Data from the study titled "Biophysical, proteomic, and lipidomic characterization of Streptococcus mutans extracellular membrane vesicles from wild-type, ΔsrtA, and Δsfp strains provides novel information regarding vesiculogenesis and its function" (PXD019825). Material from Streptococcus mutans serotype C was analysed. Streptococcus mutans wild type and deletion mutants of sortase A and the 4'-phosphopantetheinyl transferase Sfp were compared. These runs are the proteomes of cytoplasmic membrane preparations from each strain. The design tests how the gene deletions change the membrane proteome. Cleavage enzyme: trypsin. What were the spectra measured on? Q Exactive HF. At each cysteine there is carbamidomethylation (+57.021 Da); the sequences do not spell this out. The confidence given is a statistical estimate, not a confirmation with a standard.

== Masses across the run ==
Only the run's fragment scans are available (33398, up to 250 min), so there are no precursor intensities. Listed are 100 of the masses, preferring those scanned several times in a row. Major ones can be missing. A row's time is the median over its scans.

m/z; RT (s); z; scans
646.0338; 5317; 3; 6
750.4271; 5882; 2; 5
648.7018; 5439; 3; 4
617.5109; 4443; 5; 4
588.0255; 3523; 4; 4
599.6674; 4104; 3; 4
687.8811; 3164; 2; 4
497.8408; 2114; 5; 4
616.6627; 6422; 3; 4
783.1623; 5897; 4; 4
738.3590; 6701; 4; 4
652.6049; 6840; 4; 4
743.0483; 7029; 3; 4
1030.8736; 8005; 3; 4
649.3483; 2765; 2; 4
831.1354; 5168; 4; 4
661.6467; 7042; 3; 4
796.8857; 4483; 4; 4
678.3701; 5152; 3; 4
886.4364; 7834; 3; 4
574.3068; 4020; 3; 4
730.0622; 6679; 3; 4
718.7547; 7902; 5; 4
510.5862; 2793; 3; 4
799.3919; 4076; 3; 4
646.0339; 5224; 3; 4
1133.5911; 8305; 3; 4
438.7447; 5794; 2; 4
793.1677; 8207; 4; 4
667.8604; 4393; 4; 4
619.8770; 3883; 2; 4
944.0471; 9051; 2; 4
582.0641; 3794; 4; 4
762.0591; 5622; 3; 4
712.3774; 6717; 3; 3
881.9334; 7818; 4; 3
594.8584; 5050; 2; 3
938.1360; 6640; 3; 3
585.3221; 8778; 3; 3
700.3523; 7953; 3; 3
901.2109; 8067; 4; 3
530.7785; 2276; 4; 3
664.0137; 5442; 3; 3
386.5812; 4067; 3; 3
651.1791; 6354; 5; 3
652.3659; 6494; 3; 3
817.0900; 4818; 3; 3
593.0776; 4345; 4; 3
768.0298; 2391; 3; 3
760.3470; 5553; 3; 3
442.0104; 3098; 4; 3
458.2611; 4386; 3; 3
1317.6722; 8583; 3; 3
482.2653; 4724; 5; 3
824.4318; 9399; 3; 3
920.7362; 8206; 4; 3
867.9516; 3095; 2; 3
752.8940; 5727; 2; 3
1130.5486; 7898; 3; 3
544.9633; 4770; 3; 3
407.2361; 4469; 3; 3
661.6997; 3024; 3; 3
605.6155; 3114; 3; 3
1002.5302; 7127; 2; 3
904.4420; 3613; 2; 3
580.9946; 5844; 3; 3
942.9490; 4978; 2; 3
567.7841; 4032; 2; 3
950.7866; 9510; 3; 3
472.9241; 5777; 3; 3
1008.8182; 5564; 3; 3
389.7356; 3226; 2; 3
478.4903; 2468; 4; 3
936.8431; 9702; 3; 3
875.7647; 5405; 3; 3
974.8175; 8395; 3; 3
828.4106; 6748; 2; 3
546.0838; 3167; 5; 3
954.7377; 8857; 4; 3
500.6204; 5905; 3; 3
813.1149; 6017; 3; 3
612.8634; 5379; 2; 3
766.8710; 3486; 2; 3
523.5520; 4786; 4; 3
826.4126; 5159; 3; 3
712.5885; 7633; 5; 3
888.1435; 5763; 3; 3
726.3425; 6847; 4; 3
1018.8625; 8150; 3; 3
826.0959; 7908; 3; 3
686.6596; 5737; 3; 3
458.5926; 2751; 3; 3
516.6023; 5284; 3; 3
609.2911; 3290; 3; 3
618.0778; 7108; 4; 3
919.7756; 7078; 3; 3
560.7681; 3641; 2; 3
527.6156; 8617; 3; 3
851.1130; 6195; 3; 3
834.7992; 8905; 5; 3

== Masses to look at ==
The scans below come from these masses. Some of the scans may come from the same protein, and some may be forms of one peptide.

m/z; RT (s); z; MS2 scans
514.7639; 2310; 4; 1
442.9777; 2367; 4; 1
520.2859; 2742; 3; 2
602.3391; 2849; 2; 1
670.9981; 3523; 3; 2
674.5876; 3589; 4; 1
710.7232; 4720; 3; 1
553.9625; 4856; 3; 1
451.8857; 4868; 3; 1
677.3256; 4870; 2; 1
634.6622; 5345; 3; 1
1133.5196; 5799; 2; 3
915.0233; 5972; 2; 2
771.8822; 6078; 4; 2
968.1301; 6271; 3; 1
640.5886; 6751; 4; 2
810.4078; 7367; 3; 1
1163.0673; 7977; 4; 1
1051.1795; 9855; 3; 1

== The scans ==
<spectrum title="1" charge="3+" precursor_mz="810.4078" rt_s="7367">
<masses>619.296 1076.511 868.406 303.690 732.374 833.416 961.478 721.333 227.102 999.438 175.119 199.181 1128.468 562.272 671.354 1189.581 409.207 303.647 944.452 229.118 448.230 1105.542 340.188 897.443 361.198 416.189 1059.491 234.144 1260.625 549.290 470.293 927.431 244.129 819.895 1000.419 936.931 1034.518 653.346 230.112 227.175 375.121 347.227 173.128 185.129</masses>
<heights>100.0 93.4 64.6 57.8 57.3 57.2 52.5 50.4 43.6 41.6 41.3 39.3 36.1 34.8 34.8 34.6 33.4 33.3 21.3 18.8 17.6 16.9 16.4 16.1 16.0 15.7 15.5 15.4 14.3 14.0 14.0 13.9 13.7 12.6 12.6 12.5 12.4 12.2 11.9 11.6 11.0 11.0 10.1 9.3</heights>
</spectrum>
Possible identities:
- LISGVLAGQDFTVEMFGDDSLSK, probable
Peak annotations:
199.181  a2
227.175  b2
234.144  y2
244.129  int. SGV
347.227  y3
470.293  b5
549.290  y5
721.333  y7
868.406  y8
999.438  y9
1128.468  y10
Probably co-isolated: WTQIAAPELSAALDQTIGNSWR (3+), giving y1 175.119, y2 361.198, b3 416.189, y3 448.230, y4 562.272, y5 619.296, y6 732.374, b8 897.443, y8 961.478, y9 1076.511, y11 1260.625

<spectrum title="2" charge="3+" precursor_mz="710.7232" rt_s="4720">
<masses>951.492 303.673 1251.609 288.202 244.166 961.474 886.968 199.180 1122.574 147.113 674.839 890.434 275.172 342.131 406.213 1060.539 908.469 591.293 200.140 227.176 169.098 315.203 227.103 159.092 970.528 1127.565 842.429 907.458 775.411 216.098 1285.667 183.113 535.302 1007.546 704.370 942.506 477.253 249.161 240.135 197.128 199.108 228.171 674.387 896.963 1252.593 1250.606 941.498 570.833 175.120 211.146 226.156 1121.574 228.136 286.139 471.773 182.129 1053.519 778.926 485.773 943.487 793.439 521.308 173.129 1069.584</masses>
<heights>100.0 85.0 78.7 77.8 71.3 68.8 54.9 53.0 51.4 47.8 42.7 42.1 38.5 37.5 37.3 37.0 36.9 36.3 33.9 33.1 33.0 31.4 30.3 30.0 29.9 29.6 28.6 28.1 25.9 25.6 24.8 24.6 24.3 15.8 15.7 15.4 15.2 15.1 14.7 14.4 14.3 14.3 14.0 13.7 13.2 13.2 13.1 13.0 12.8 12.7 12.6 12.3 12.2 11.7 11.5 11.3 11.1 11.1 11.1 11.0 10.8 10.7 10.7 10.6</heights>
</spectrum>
Possible identities:
- VKETDRIQVVADALNAMGAK as its M+1 isotope, confident
Peak annotations:
147.113  y1
200.140  y2-H2O
211.146  b2-NH3
228.171  b2
275.172  y3
286.139  int. VAD
406.213  y4
477.253  y5
485.773  b8 2+
535.302  b9 2+
591.293  y6
704.370  y7
775.411  y8
778.926  y15 2+
886.968  y17 2+
890.434  y9
951.492  y18 2+
961.474  y10
970.528  b8
1060.539  y11
1069.584  b9

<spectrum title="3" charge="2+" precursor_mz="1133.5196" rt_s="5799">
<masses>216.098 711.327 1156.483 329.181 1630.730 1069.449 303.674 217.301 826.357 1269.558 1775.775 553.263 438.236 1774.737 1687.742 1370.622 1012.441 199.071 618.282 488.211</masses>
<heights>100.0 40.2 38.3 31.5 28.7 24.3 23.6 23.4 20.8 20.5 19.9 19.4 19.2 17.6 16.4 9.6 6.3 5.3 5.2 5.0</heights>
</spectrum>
Possible identities:
- CLSFQTQDKGM[+15.9949]M[+15.9949]DLEFRK, possible
Peak annotations:
618.282  b5-H2O
1630.730  y13
1687.742  b14

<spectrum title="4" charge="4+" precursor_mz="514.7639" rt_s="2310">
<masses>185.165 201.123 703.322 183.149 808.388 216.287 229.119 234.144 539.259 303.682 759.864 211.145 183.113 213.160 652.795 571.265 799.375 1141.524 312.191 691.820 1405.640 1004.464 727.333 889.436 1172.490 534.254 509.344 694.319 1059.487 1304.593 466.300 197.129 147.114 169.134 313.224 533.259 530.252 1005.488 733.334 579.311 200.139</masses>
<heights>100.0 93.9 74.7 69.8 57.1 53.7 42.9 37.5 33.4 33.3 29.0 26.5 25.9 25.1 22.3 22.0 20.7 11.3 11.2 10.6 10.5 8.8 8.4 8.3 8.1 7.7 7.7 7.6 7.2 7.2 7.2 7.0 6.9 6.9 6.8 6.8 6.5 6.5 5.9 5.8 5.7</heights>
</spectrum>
Possible identities:
- LVEVPITYHDRPEGSESK, confident
Peak annotations:
147.114  y1
169.134  int. VP-CO
183.149  int. PI-CO
185.165  a2
197.129  int. VP
201.123  int. VE-CO
211.145  int. PI
213.160  b2
229.119  int. VE
234.144  y2
312.191  int. PIT
539.259  y14 3+
571.265  y10 2+
652.795  y11 2+
694.319  y12-H2O 2+
703.322  y12 2+
733.334  y7
759.864  y13 2+
799.375  y14-H2O 2+
808.388  y14 2+
889.436  y8
1004.464  y9
1141.524  y10
1304.593  y11
1405.640  y12

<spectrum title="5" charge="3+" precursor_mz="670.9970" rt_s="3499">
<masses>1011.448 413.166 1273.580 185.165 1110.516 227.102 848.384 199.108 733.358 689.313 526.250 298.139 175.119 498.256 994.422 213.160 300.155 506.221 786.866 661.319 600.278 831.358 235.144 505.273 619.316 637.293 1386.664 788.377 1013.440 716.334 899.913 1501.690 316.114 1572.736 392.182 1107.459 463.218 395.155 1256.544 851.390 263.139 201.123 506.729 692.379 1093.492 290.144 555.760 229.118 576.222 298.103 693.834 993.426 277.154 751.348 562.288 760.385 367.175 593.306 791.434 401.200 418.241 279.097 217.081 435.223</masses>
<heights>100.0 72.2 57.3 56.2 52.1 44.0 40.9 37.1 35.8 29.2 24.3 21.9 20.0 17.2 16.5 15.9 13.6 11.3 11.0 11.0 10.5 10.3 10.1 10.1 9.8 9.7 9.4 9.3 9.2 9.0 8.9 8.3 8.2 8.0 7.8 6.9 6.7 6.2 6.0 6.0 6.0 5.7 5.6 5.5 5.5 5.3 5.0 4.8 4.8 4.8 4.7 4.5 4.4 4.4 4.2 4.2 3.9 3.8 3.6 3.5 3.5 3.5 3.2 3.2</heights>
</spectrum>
Possible identities:
- VLPEADIYVYDNNSKDR, confident
Peak annotations:
175.119  y1
185.165  a2
199.108  int. PE-CO
201.123  int. DI-CO
213.160  b2
227.102  int. PE
229.118  int. DI
235.144  int. YV-CO
263.139  int. YV
277.154  int. IY
279.097  int. YD
290.144  y2
298.103  int. EAD-H2O
298.139  int. PEA
300.155  int. ADI
316.114  int. EAD
392.182  int. DIY
413.166  int. PEAD
418.241  y3
463.218  int. ADIY
505.273  y4
526.250  int. PEADI
555.760  y9 2+
600.278  y15 3+
619.316  y5
637.293  y10 2+
689.313  int. PEADIY
693.834  y11 2+
716.334  y6-NH3
733.358  y6
751.348  y12 2+
786.866  y13 2+
831.358  y7-NH3
848.384  y7
851.390  y14 2+
899.913  y15 2+
994.422  y8-NH3
1011.448  y8
1093.492  y9-NH3
1110.516  y9
1256.544  y10-NH3
1273.580  y10
1386.664  y11
1501.690  y12
1572.736  y13

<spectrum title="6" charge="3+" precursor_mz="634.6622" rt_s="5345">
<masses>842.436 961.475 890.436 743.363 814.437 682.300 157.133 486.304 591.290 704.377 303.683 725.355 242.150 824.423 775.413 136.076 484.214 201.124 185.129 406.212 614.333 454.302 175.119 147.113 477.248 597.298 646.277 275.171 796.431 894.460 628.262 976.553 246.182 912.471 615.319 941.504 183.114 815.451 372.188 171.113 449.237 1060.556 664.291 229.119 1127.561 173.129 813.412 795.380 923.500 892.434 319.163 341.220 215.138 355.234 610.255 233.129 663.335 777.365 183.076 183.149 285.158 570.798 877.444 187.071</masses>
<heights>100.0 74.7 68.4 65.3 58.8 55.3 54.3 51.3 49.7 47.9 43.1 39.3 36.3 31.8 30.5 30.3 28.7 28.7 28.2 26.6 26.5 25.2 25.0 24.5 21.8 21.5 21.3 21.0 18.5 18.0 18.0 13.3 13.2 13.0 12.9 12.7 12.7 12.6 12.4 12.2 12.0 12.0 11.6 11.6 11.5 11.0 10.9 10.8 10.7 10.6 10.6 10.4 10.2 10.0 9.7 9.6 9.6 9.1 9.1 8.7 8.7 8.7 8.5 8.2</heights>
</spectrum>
Possible identities:
- ETDRIQVVADALNAMGAK, confident
Peak annotations:
147.113  y1
157.133  int. AL-CO
171.113  int. VA
185.129  int. AL
187.071  int. AD
201.124  y2-NH3
242.150  int. IQ
275.171  y3
341.220  int. IQV
372.188  b6 2+
406.212  y4
477.248  y5
484.214  b4-H2O
591.290  y6
597.298  b5-H2O
704.377  y7
725.355  b6-H2O
743.363  b6
775.413  y8
814.437  a7
824.423  b7-H2O
842.436  b7
890.436  y9
923.500  b8-H2O
941.504  b8
961.475  y10
1127.561  b10

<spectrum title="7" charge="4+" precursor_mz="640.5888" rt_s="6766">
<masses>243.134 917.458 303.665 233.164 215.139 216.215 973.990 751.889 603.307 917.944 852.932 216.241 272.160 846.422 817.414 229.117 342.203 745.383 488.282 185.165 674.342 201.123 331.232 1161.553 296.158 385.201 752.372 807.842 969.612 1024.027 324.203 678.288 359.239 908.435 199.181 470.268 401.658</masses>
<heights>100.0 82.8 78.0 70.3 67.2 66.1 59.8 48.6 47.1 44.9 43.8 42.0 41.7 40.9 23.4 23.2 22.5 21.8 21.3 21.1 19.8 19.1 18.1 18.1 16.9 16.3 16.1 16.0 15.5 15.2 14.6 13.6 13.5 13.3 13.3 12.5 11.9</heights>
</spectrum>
Possible identities:
- TGILEVIEAMGGKVELSDRDDLAK, probable
Peak annotations:
201.123  y2-NH3
272.160  b3
331.232  y3
342.203  int. LEV
751.889  y14 2+
817.414  y15 2+
852.932  y16 2+
908.435  y17-H2O 2+
917.458  y17 2+
973.990  y18 2+
1161.553  y10

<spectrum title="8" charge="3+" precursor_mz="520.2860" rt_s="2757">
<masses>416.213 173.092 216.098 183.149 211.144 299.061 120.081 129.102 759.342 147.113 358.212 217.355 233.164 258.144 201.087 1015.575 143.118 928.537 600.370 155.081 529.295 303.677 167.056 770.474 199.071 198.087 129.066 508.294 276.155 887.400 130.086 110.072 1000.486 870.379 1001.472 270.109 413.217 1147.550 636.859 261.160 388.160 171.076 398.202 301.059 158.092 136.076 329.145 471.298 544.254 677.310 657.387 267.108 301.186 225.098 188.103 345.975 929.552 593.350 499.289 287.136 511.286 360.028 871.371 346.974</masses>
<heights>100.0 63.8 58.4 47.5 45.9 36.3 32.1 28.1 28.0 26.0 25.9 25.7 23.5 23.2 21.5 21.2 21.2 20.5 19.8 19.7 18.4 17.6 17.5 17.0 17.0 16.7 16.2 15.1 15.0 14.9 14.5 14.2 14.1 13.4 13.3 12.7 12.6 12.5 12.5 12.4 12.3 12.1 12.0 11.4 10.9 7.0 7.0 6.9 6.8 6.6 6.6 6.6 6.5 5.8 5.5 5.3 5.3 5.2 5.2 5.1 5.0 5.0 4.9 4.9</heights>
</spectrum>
Possible identities:
- TNASGLSGTLKIPGDK, confident
Peak annotations:
129.102  y1-H2O
130.086  y1-NH3
147.113  y1
188.103  a2
198.087  b2-H2O
199.071  b2-NH3
216.098  b2
258.144  int. SGL
270.109  b3-NH3
287.136  b3
398.202  y4-H2O
416.213  y4
499.289  y10-H2O 2+
508.294  y10 2+
511.286  y5-H2O
529.295  y5
593.350  y12 2+
636.859  y13 2+
657.387  y6
770.474  y7
928.537  y9
1015.575  y10

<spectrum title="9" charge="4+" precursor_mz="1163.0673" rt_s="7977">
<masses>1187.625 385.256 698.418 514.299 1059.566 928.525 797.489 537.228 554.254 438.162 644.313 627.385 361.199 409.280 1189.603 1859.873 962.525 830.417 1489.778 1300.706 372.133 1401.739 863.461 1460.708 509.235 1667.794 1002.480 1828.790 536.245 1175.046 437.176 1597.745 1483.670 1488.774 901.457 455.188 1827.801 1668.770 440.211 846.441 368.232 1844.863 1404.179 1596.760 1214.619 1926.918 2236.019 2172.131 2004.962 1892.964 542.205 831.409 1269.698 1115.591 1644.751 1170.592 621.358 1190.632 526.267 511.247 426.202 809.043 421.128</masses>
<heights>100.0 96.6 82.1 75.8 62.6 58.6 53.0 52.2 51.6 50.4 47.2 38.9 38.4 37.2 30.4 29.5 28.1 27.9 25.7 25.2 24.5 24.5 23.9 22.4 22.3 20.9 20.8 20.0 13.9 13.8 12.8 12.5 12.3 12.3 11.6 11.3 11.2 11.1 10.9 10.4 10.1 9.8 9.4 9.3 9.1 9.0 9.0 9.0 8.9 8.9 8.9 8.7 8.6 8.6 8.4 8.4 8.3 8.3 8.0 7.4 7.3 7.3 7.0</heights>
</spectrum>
Possible identities: unidentified

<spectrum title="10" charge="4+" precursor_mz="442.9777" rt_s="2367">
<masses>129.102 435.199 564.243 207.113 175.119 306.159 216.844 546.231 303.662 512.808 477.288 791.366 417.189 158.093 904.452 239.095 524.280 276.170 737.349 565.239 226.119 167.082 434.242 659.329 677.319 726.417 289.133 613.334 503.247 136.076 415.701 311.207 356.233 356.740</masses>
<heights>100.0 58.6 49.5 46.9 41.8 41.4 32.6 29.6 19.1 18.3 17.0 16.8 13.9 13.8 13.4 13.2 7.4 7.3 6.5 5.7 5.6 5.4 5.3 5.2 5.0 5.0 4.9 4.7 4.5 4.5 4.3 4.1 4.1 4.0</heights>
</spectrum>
Possible identities:
- SFKATSDKINIEEMR, confident
Peak annotations:
158.093  y1-NH3
175.119  y1
207.113  a2
276.170  int. FK
289.133  y2-NH3
306.159  y2
417.189  y3-H2O
434.242  b4
435.199  y3
546.231  y4-H2O
564.243  y4
659.329  y5-H2O
677.319  y5
737.349  b7
791.366  y6
904.452  y7

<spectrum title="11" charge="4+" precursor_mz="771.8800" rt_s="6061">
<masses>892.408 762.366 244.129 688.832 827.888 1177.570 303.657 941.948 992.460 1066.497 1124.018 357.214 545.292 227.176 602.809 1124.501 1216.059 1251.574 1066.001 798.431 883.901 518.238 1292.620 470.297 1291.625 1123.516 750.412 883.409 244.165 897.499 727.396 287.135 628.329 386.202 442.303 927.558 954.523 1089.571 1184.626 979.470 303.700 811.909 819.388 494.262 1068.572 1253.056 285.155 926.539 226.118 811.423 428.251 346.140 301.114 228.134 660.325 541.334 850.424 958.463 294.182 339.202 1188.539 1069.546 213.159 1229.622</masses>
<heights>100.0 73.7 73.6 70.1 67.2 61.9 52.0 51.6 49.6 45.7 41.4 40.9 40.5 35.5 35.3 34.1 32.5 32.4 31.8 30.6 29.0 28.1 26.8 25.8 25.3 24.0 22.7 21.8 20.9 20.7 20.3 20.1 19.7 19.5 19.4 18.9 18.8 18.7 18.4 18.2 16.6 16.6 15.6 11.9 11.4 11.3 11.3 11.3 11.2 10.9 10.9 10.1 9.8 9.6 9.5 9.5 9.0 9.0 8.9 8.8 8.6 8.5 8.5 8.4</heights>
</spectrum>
Possible identities:
- LISGVLAGQDFTVEMFGDDSLSKRPMDR, confident
Peak annotations:
213.159  int. VL
226.118  int. SGV-H2O
227.176  b2
244.129  int. SGV
301.114  int. GQD
357.214  int. ISGV
442.303  a5
470.297  b5
518.238  y4
545.292  y9 2+
602.809  y10 2+
660.325  y11 2+
688.832  y12 2+
762.366  y13 2+
827.888  y14 2+
883.409  y15-H2O 2+
883.901  y15-NH3 2+
892.408  y15 2+
941.948  y16 2+
954.523  b10
992.460  y17 2+
1066.001  y18 2+
1066.497  y18 2+ iso1
1123.516  y19 2+
1124.018  y19 2+ iso1
1184.626  b12-H2O
1216.059  y21 2+
1251.574  y22 2+

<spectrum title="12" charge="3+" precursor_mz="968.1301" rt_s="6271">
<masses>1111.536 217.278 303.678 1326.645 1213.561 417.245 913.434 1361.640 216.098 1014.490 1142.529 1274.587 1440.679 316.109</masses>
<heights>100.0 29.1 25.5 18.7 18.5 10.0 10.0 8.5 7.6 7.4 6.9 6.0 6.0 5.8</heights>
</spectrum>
Possible identities:
- EGEVELERAEAINTSYPTFFSDLER, probable
Peak annotations:
216.098  int. NT
316.109  b3
417.245  y3
913.434  y7
1014.490  y8
1111.536  y9
1142.529  b10
1213.561  b11
1274.587  y10
1326.645  b12
1361.640  y11
1440.679  b13

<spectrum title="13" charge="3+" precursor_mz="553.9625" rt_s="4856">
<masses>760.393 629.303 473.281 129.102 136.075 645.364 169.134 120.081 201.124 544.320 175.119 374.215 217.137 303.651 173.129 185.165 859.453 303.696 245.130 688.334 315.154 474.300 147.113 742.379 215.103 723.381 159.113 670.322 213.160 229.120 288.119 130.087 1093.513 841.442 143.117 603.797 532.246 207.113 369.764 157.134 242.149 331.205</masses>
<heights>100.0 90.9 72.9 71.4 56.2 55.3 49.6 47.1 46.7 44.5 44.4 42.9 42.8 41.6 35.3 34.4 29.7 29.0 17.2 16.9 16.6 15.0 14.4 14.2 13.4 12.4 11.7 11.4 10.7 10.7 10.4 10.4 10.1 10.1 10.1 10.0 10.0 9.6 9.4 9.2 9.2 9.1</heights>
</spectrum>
Possible identities:
- IMVDTGALVDTAVAQR, confident
Peak annotations:
175.119  y1
185.165  int. LV-CO
213.160  int. LV
215.103  int. VD
217.137  a2
242.149  int. GAL
245.130  b2
288.119  int. DTA
374.215  y3
473.281  y4
544.320  y5
645.364  y6
670.322  b7-H2O
688.334  b7
742.379  y7-H2O
760.393  y7
841.442  y8-H2O
859.453  y8

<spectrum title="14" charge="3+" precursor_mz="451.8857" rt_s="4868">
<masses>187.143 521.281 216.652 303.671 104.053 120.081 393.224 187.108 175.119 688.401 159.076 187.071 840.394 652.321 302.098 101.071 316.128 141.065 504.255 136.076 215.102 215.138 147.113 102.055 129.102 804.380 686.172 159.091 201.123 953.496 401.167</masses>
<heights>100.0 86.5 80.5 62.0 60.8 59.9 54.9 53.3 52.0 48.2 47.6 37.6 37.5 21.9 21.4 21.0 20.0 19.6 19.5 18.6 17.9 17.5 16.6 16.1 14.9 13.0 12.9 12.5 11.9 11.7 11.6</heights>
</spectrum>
Possible identities:
- GEDVLSTMQAFR, confident
Peak annotations:
101.071  imm. Q
102.055  imm. E
104.053  imm. M
120.081  imm. F
159.076  a2
175.119  y1
187.071  b2
187.108  int. DV-CO
201.123  int. LS
215.102  int. DV
302.098  b3
393.224  y3
401.167  b4
504.255  y4-NH3
521.281  y4
652.321  y5
840.394  y7
953.496  y8

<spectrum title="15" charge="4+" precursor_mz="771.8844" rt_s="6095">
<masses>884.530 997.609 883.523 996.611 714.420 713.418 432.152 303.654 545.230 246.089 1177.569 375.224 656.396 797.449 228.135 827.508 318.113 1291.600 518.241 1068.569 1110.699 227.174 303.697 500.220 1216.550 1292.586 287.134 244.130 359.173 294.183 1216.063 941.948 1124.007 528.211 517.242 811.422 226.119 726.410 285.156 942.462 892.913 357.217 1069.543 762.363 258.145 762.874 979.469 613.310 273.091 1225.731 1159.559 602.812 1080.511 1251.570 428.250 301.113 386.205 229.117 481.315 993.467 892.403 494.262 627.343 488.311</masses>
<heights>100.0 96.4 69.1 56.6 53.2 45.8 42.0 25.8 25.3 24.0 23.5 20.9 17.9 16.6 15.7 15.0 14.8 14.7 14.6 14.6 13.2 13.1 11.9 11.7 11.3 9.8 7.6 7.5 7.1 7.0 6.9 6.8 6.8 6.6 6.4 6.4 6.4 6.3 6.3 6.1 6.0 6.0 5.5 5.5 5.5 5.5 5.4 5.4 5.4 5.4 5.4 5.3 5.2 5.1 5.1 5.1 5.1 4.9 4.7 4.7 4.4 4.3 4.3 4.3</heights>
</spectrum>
Same precursor as scan 11. The peaks in common include that scan's b2, y4, y10 2+, y13 2+, y15 2+, y16 2+, y21 2+ and y22 2+.
Possible identities:
- LISGVLAGQDFTVEMFGDDSLSKRPMDR, probable
Peak annotations:
227.174  b2
500.220  y4-H2O
518.241  y4
602.812  y10 2+
762.363  y13 2+
892.403  y15 2+
941.948  y16 2+
1216.063  y21 2+
1251.570  y22 2+
Probably co-isolated: DAMNIIGLGPAIVEK (2+), giving b3 318.113, y3 375.224, b4 432.152, y4 488.311, y6 656.396, y7 713.418, y9 883.523, y10 996.611

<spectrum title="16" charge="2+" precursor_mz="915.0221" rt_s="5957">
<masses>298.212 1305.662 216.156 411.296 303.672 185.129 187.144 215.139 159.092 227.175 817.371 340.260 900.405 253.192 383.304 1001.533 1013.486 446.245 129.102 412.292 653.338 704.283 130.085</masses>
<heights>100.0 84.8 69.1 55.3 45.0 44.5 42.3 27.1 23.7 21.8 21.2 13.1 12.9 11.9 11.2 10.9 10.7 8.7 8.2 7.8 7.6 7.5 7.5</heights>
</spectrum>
Possible identities:
- IAILLPAYNEEITIQK, probable
Peak annotations:
129.102  y1-H2O
130.085  y1-NH3
185.129  b2
187.144  int. IT-CO
215.139  int. IT
227.175  int. IL
298.212  b3
340.260  int. ILL
383.304  a4
411.296  b4
653.338  y11 2+
704.283  int. PAYNEE
1305.662  y11

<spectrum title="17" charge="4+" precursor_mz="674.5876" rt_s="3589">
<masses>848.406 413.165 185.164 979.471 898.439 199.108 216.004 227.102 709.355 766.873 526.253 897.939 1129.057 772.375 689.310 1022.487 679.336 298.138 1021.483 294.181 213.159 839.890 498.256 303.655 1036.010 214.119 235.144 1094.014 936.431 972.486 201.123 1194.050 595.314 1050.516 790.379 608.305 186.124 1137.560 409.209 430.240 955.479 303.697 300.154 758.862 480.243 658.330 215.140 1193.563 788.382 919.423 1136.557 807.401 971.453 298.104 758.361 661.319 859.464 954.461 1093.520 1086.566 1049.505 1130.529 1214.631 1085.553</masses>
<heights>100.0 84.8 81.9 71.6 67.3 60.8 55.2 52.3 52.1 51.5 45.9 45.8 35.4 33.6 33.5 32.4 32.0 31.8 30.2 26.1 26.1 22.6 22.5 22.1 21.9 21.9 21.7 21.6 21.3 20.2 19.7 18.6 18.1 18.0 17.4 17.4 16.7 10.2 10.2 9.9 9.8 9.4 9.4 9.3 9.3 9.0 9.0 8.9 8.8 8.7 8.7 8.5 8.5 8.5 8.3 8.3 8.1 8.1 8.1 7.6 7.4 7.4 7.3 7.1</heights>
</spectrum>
Against scan 5, the neutral mass is about 684.35 Da heavier. The peaks in common include scan 5's b2. Moved by the same mass, divided by the ion's charge: that scan's y1 to 859.464 (y7 here), y9 2+ to 897.939 (y15 2+ here), y10 2+ to 979.471 (y16 2+ here), y11 2+ to 1036.010 (y17 2+ here), y12 2+ to 1093.520 (y18 2+ here).
Possible identities:
- VLPEADIYVYDNNSKDRTNELAR, confident
Peak annotations:
185.164  a2
213.159  b2
298.138  int. PEA
300.154  int. ADI
413.165  int. PEAD
430.240  y7 2+
526.253  int. PEADI
595.314  y10 2+
689.310  int. PEADIY
709.355  y12 2+
758.361  y13-NH3 2+
758.862  y13-NH3 2+ iso1
766.873  y13 2+
839.890  y14-NH3 2+
848.406  y14 2+
859.464  y7
897.939  y15 2+
898.439  y15 2+ iso1
979.471  y16 2+
1036.010  y17 2+
1093.520  y18 2+
1129.057  y19 2+
1193.563  y20 2+

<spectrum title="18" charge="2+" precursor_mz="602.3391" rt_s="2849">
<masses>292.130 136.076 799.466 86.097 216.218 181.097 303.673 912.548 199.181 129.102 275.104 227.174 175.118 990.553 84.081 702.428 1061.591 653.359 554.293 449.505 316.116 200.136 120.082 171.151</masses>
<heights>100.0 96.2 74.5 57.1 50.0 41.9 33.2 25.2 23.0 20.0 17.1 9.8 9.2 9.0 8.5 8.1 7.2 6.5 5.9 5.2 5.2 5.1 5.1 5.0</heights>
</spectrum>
Possible identities:
- YQLPVASAQVK, probable
Peak annotations:
84.081  imm. K-NH3
86.097  imm. L/I
129.102  y1-H2O
136.076  imm. Y
275.104  b2-NH3
292.130  b2
554.293  int. PVASAQ
702.428  y7
799.466  y8
912.548  y9

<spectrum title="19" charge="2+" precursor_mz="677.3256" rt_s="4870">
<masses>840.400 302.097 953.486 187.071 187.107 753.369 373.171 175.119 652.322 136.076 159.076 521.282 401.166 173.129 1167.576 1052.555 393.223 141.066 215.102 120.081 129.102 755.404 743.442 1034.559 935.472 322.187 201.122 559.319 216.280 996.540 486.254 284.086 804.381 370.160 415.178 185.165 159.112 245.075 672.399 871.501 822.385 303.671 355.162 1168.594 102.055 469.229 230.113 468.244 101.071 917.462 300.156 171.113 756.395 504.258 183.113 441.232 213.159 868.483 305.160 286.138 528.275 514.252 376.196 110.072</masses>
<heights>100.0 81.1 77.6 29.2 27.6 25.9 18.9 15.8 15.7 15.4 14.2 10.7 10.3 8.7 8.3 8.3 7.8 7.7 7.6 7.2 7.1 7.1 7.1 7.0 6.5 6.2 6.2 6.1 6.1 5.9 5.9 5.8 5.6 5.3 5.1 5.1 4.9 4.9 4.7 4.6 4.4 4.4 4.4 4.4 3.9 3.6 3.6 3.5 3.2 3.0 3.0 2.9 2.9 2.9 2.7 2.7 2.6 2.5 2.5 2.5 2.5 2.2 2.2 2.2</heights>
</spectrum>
Same neutral mass as scan 14, at another charge and at about the same time. Recurring here: scan 14's b3, b4, y1, y3, y4, y5, y7 and y8.
Possible identities:
- GEDVLSTMQAFR, confident
Peak annotations:
101.071  imm. Q
102.055  imm. E
120.081  imm. F
159.076  a2
173.129  int. LS-CO
175.119  y1
183.113  int. LS-H2O
185.165  int. VL-CO
187.071  b2
187.107  int. DV-CO
201.122  int. LS
213.159  int. VL
215.102  int. DV
245.075  int. ED
284.086  b3-H2O
302.097  b3
305.160  y2-NH3
322.187  y2
373.171  a4
376.196  y3-NH3
393.223  y3
401.166  b4
468.244  y8-H2O 2+
486.254  a5
504.258  y4-NH3
514.252  b5
521.282  y4
652.322  y5
753.369  y6
822.385  y7-H2O
840.400  y7
935.472  y8-H2O
953.486  y8
1052.555  y9
1167.576  y10

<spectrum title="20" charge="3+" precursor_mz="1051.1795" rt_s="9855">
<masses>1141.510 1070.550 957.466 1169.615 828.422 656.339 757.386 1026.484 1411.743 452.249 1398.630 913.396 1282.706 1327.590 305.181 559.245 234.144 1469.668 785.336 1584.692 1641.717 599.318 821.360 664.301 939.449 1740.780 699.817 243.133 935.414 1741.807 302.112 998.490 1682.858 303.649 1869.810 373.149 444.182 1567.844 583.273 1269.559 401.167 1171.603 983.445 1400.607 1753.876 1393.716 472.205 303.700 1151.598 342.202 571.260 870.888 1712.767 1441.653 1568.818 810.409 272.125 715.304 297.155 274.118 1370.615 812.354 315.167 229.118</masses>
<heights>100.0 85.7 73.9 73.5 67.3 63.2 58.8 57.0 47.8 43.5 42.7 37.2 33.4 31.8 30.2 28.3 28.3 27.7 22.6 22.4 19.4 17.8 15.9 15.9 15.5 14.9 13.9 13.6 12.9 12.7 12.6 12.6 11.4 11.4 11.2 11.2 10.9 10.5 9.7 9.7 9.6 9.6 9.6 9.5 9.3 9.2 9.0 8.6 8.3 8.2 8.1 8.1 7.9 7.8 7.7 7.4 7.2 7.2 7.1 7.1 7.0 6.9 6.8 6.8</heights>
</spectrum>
Possible identities: not identified

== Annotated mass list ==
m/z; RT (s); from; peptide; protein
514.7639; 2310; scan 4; LVEVPITYHDRPEGSESK; Uncharacterized protein (Q8KZ89)
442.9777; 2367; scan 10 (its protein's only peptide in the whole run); SFKATSDKINIEEMR; Phospho-2-dehydro-3-deoxyheptonate aldolase (A0AAX1K3C3) (rests on one peptide)
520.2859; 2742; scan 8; TNASGLSGTLKIPGDK; aroA
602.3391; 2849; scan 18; YQLPVASAQVK; a variant or close relative of aroA
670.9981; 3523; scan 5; VLPEADIYVYDNNSKDR; Uncharacterized protein (Q8KZ89)
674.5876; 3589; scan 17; VLPEADIYVYDNNSKDRTNELAR; Uncharacterized protein (Q8KZ89)
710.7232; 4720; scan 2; VKETDRIQVVADALNAMGAK as its M+1 isotope; aroA
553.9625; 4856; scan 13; IMVDTGALVDTAVAQR; queG
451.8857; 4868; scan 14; GEDVLSTMQAFR; aroA
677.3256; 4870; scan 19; GEDVLSTMQAFR; aroA
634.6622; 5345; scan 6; ETDRIQVVADALNAMGAK; aroA
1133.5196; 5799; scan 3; CLSFQTQDKGM[+15.9949]M[+15.9949]DLEFRK (only a guess); queG, if the peptide is right
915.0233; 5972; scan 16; IAILLPAYNEEITIQK; Uncharacterized protein (Q8KZ89)
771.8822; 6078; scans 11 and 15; LISGVLAGQDFTVEMFGDDSLSKRPMDR; aroA
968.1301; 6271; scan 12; EGEVELERAEAINTSYPTFFSDLER; aroA
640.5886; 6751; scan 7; TGILEVIEAMGGKVELSDRDDLAK; aroA
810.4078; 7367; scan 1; LISGVLAGQDFTVEMFGDDSLSK; aroA
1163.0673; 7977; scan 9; not assigned; -
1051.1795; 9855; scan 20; not assigned; -

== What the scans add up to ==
- Scans 1, 2, 6, 7, 8, 11, 12, 14, 15, 18 and 19: 9 peptides of 3-phosphoshikimate 1-carboxyvinyltransferase (aroA, Q8DUV8) or of its close relatives.
- Scans 4, 5, 16 and 17: 4 peptides of Uncharacterized protein (Q8KZ89). These scans cover residues 5-20, 28-50 and 189-206 of its 312 residues.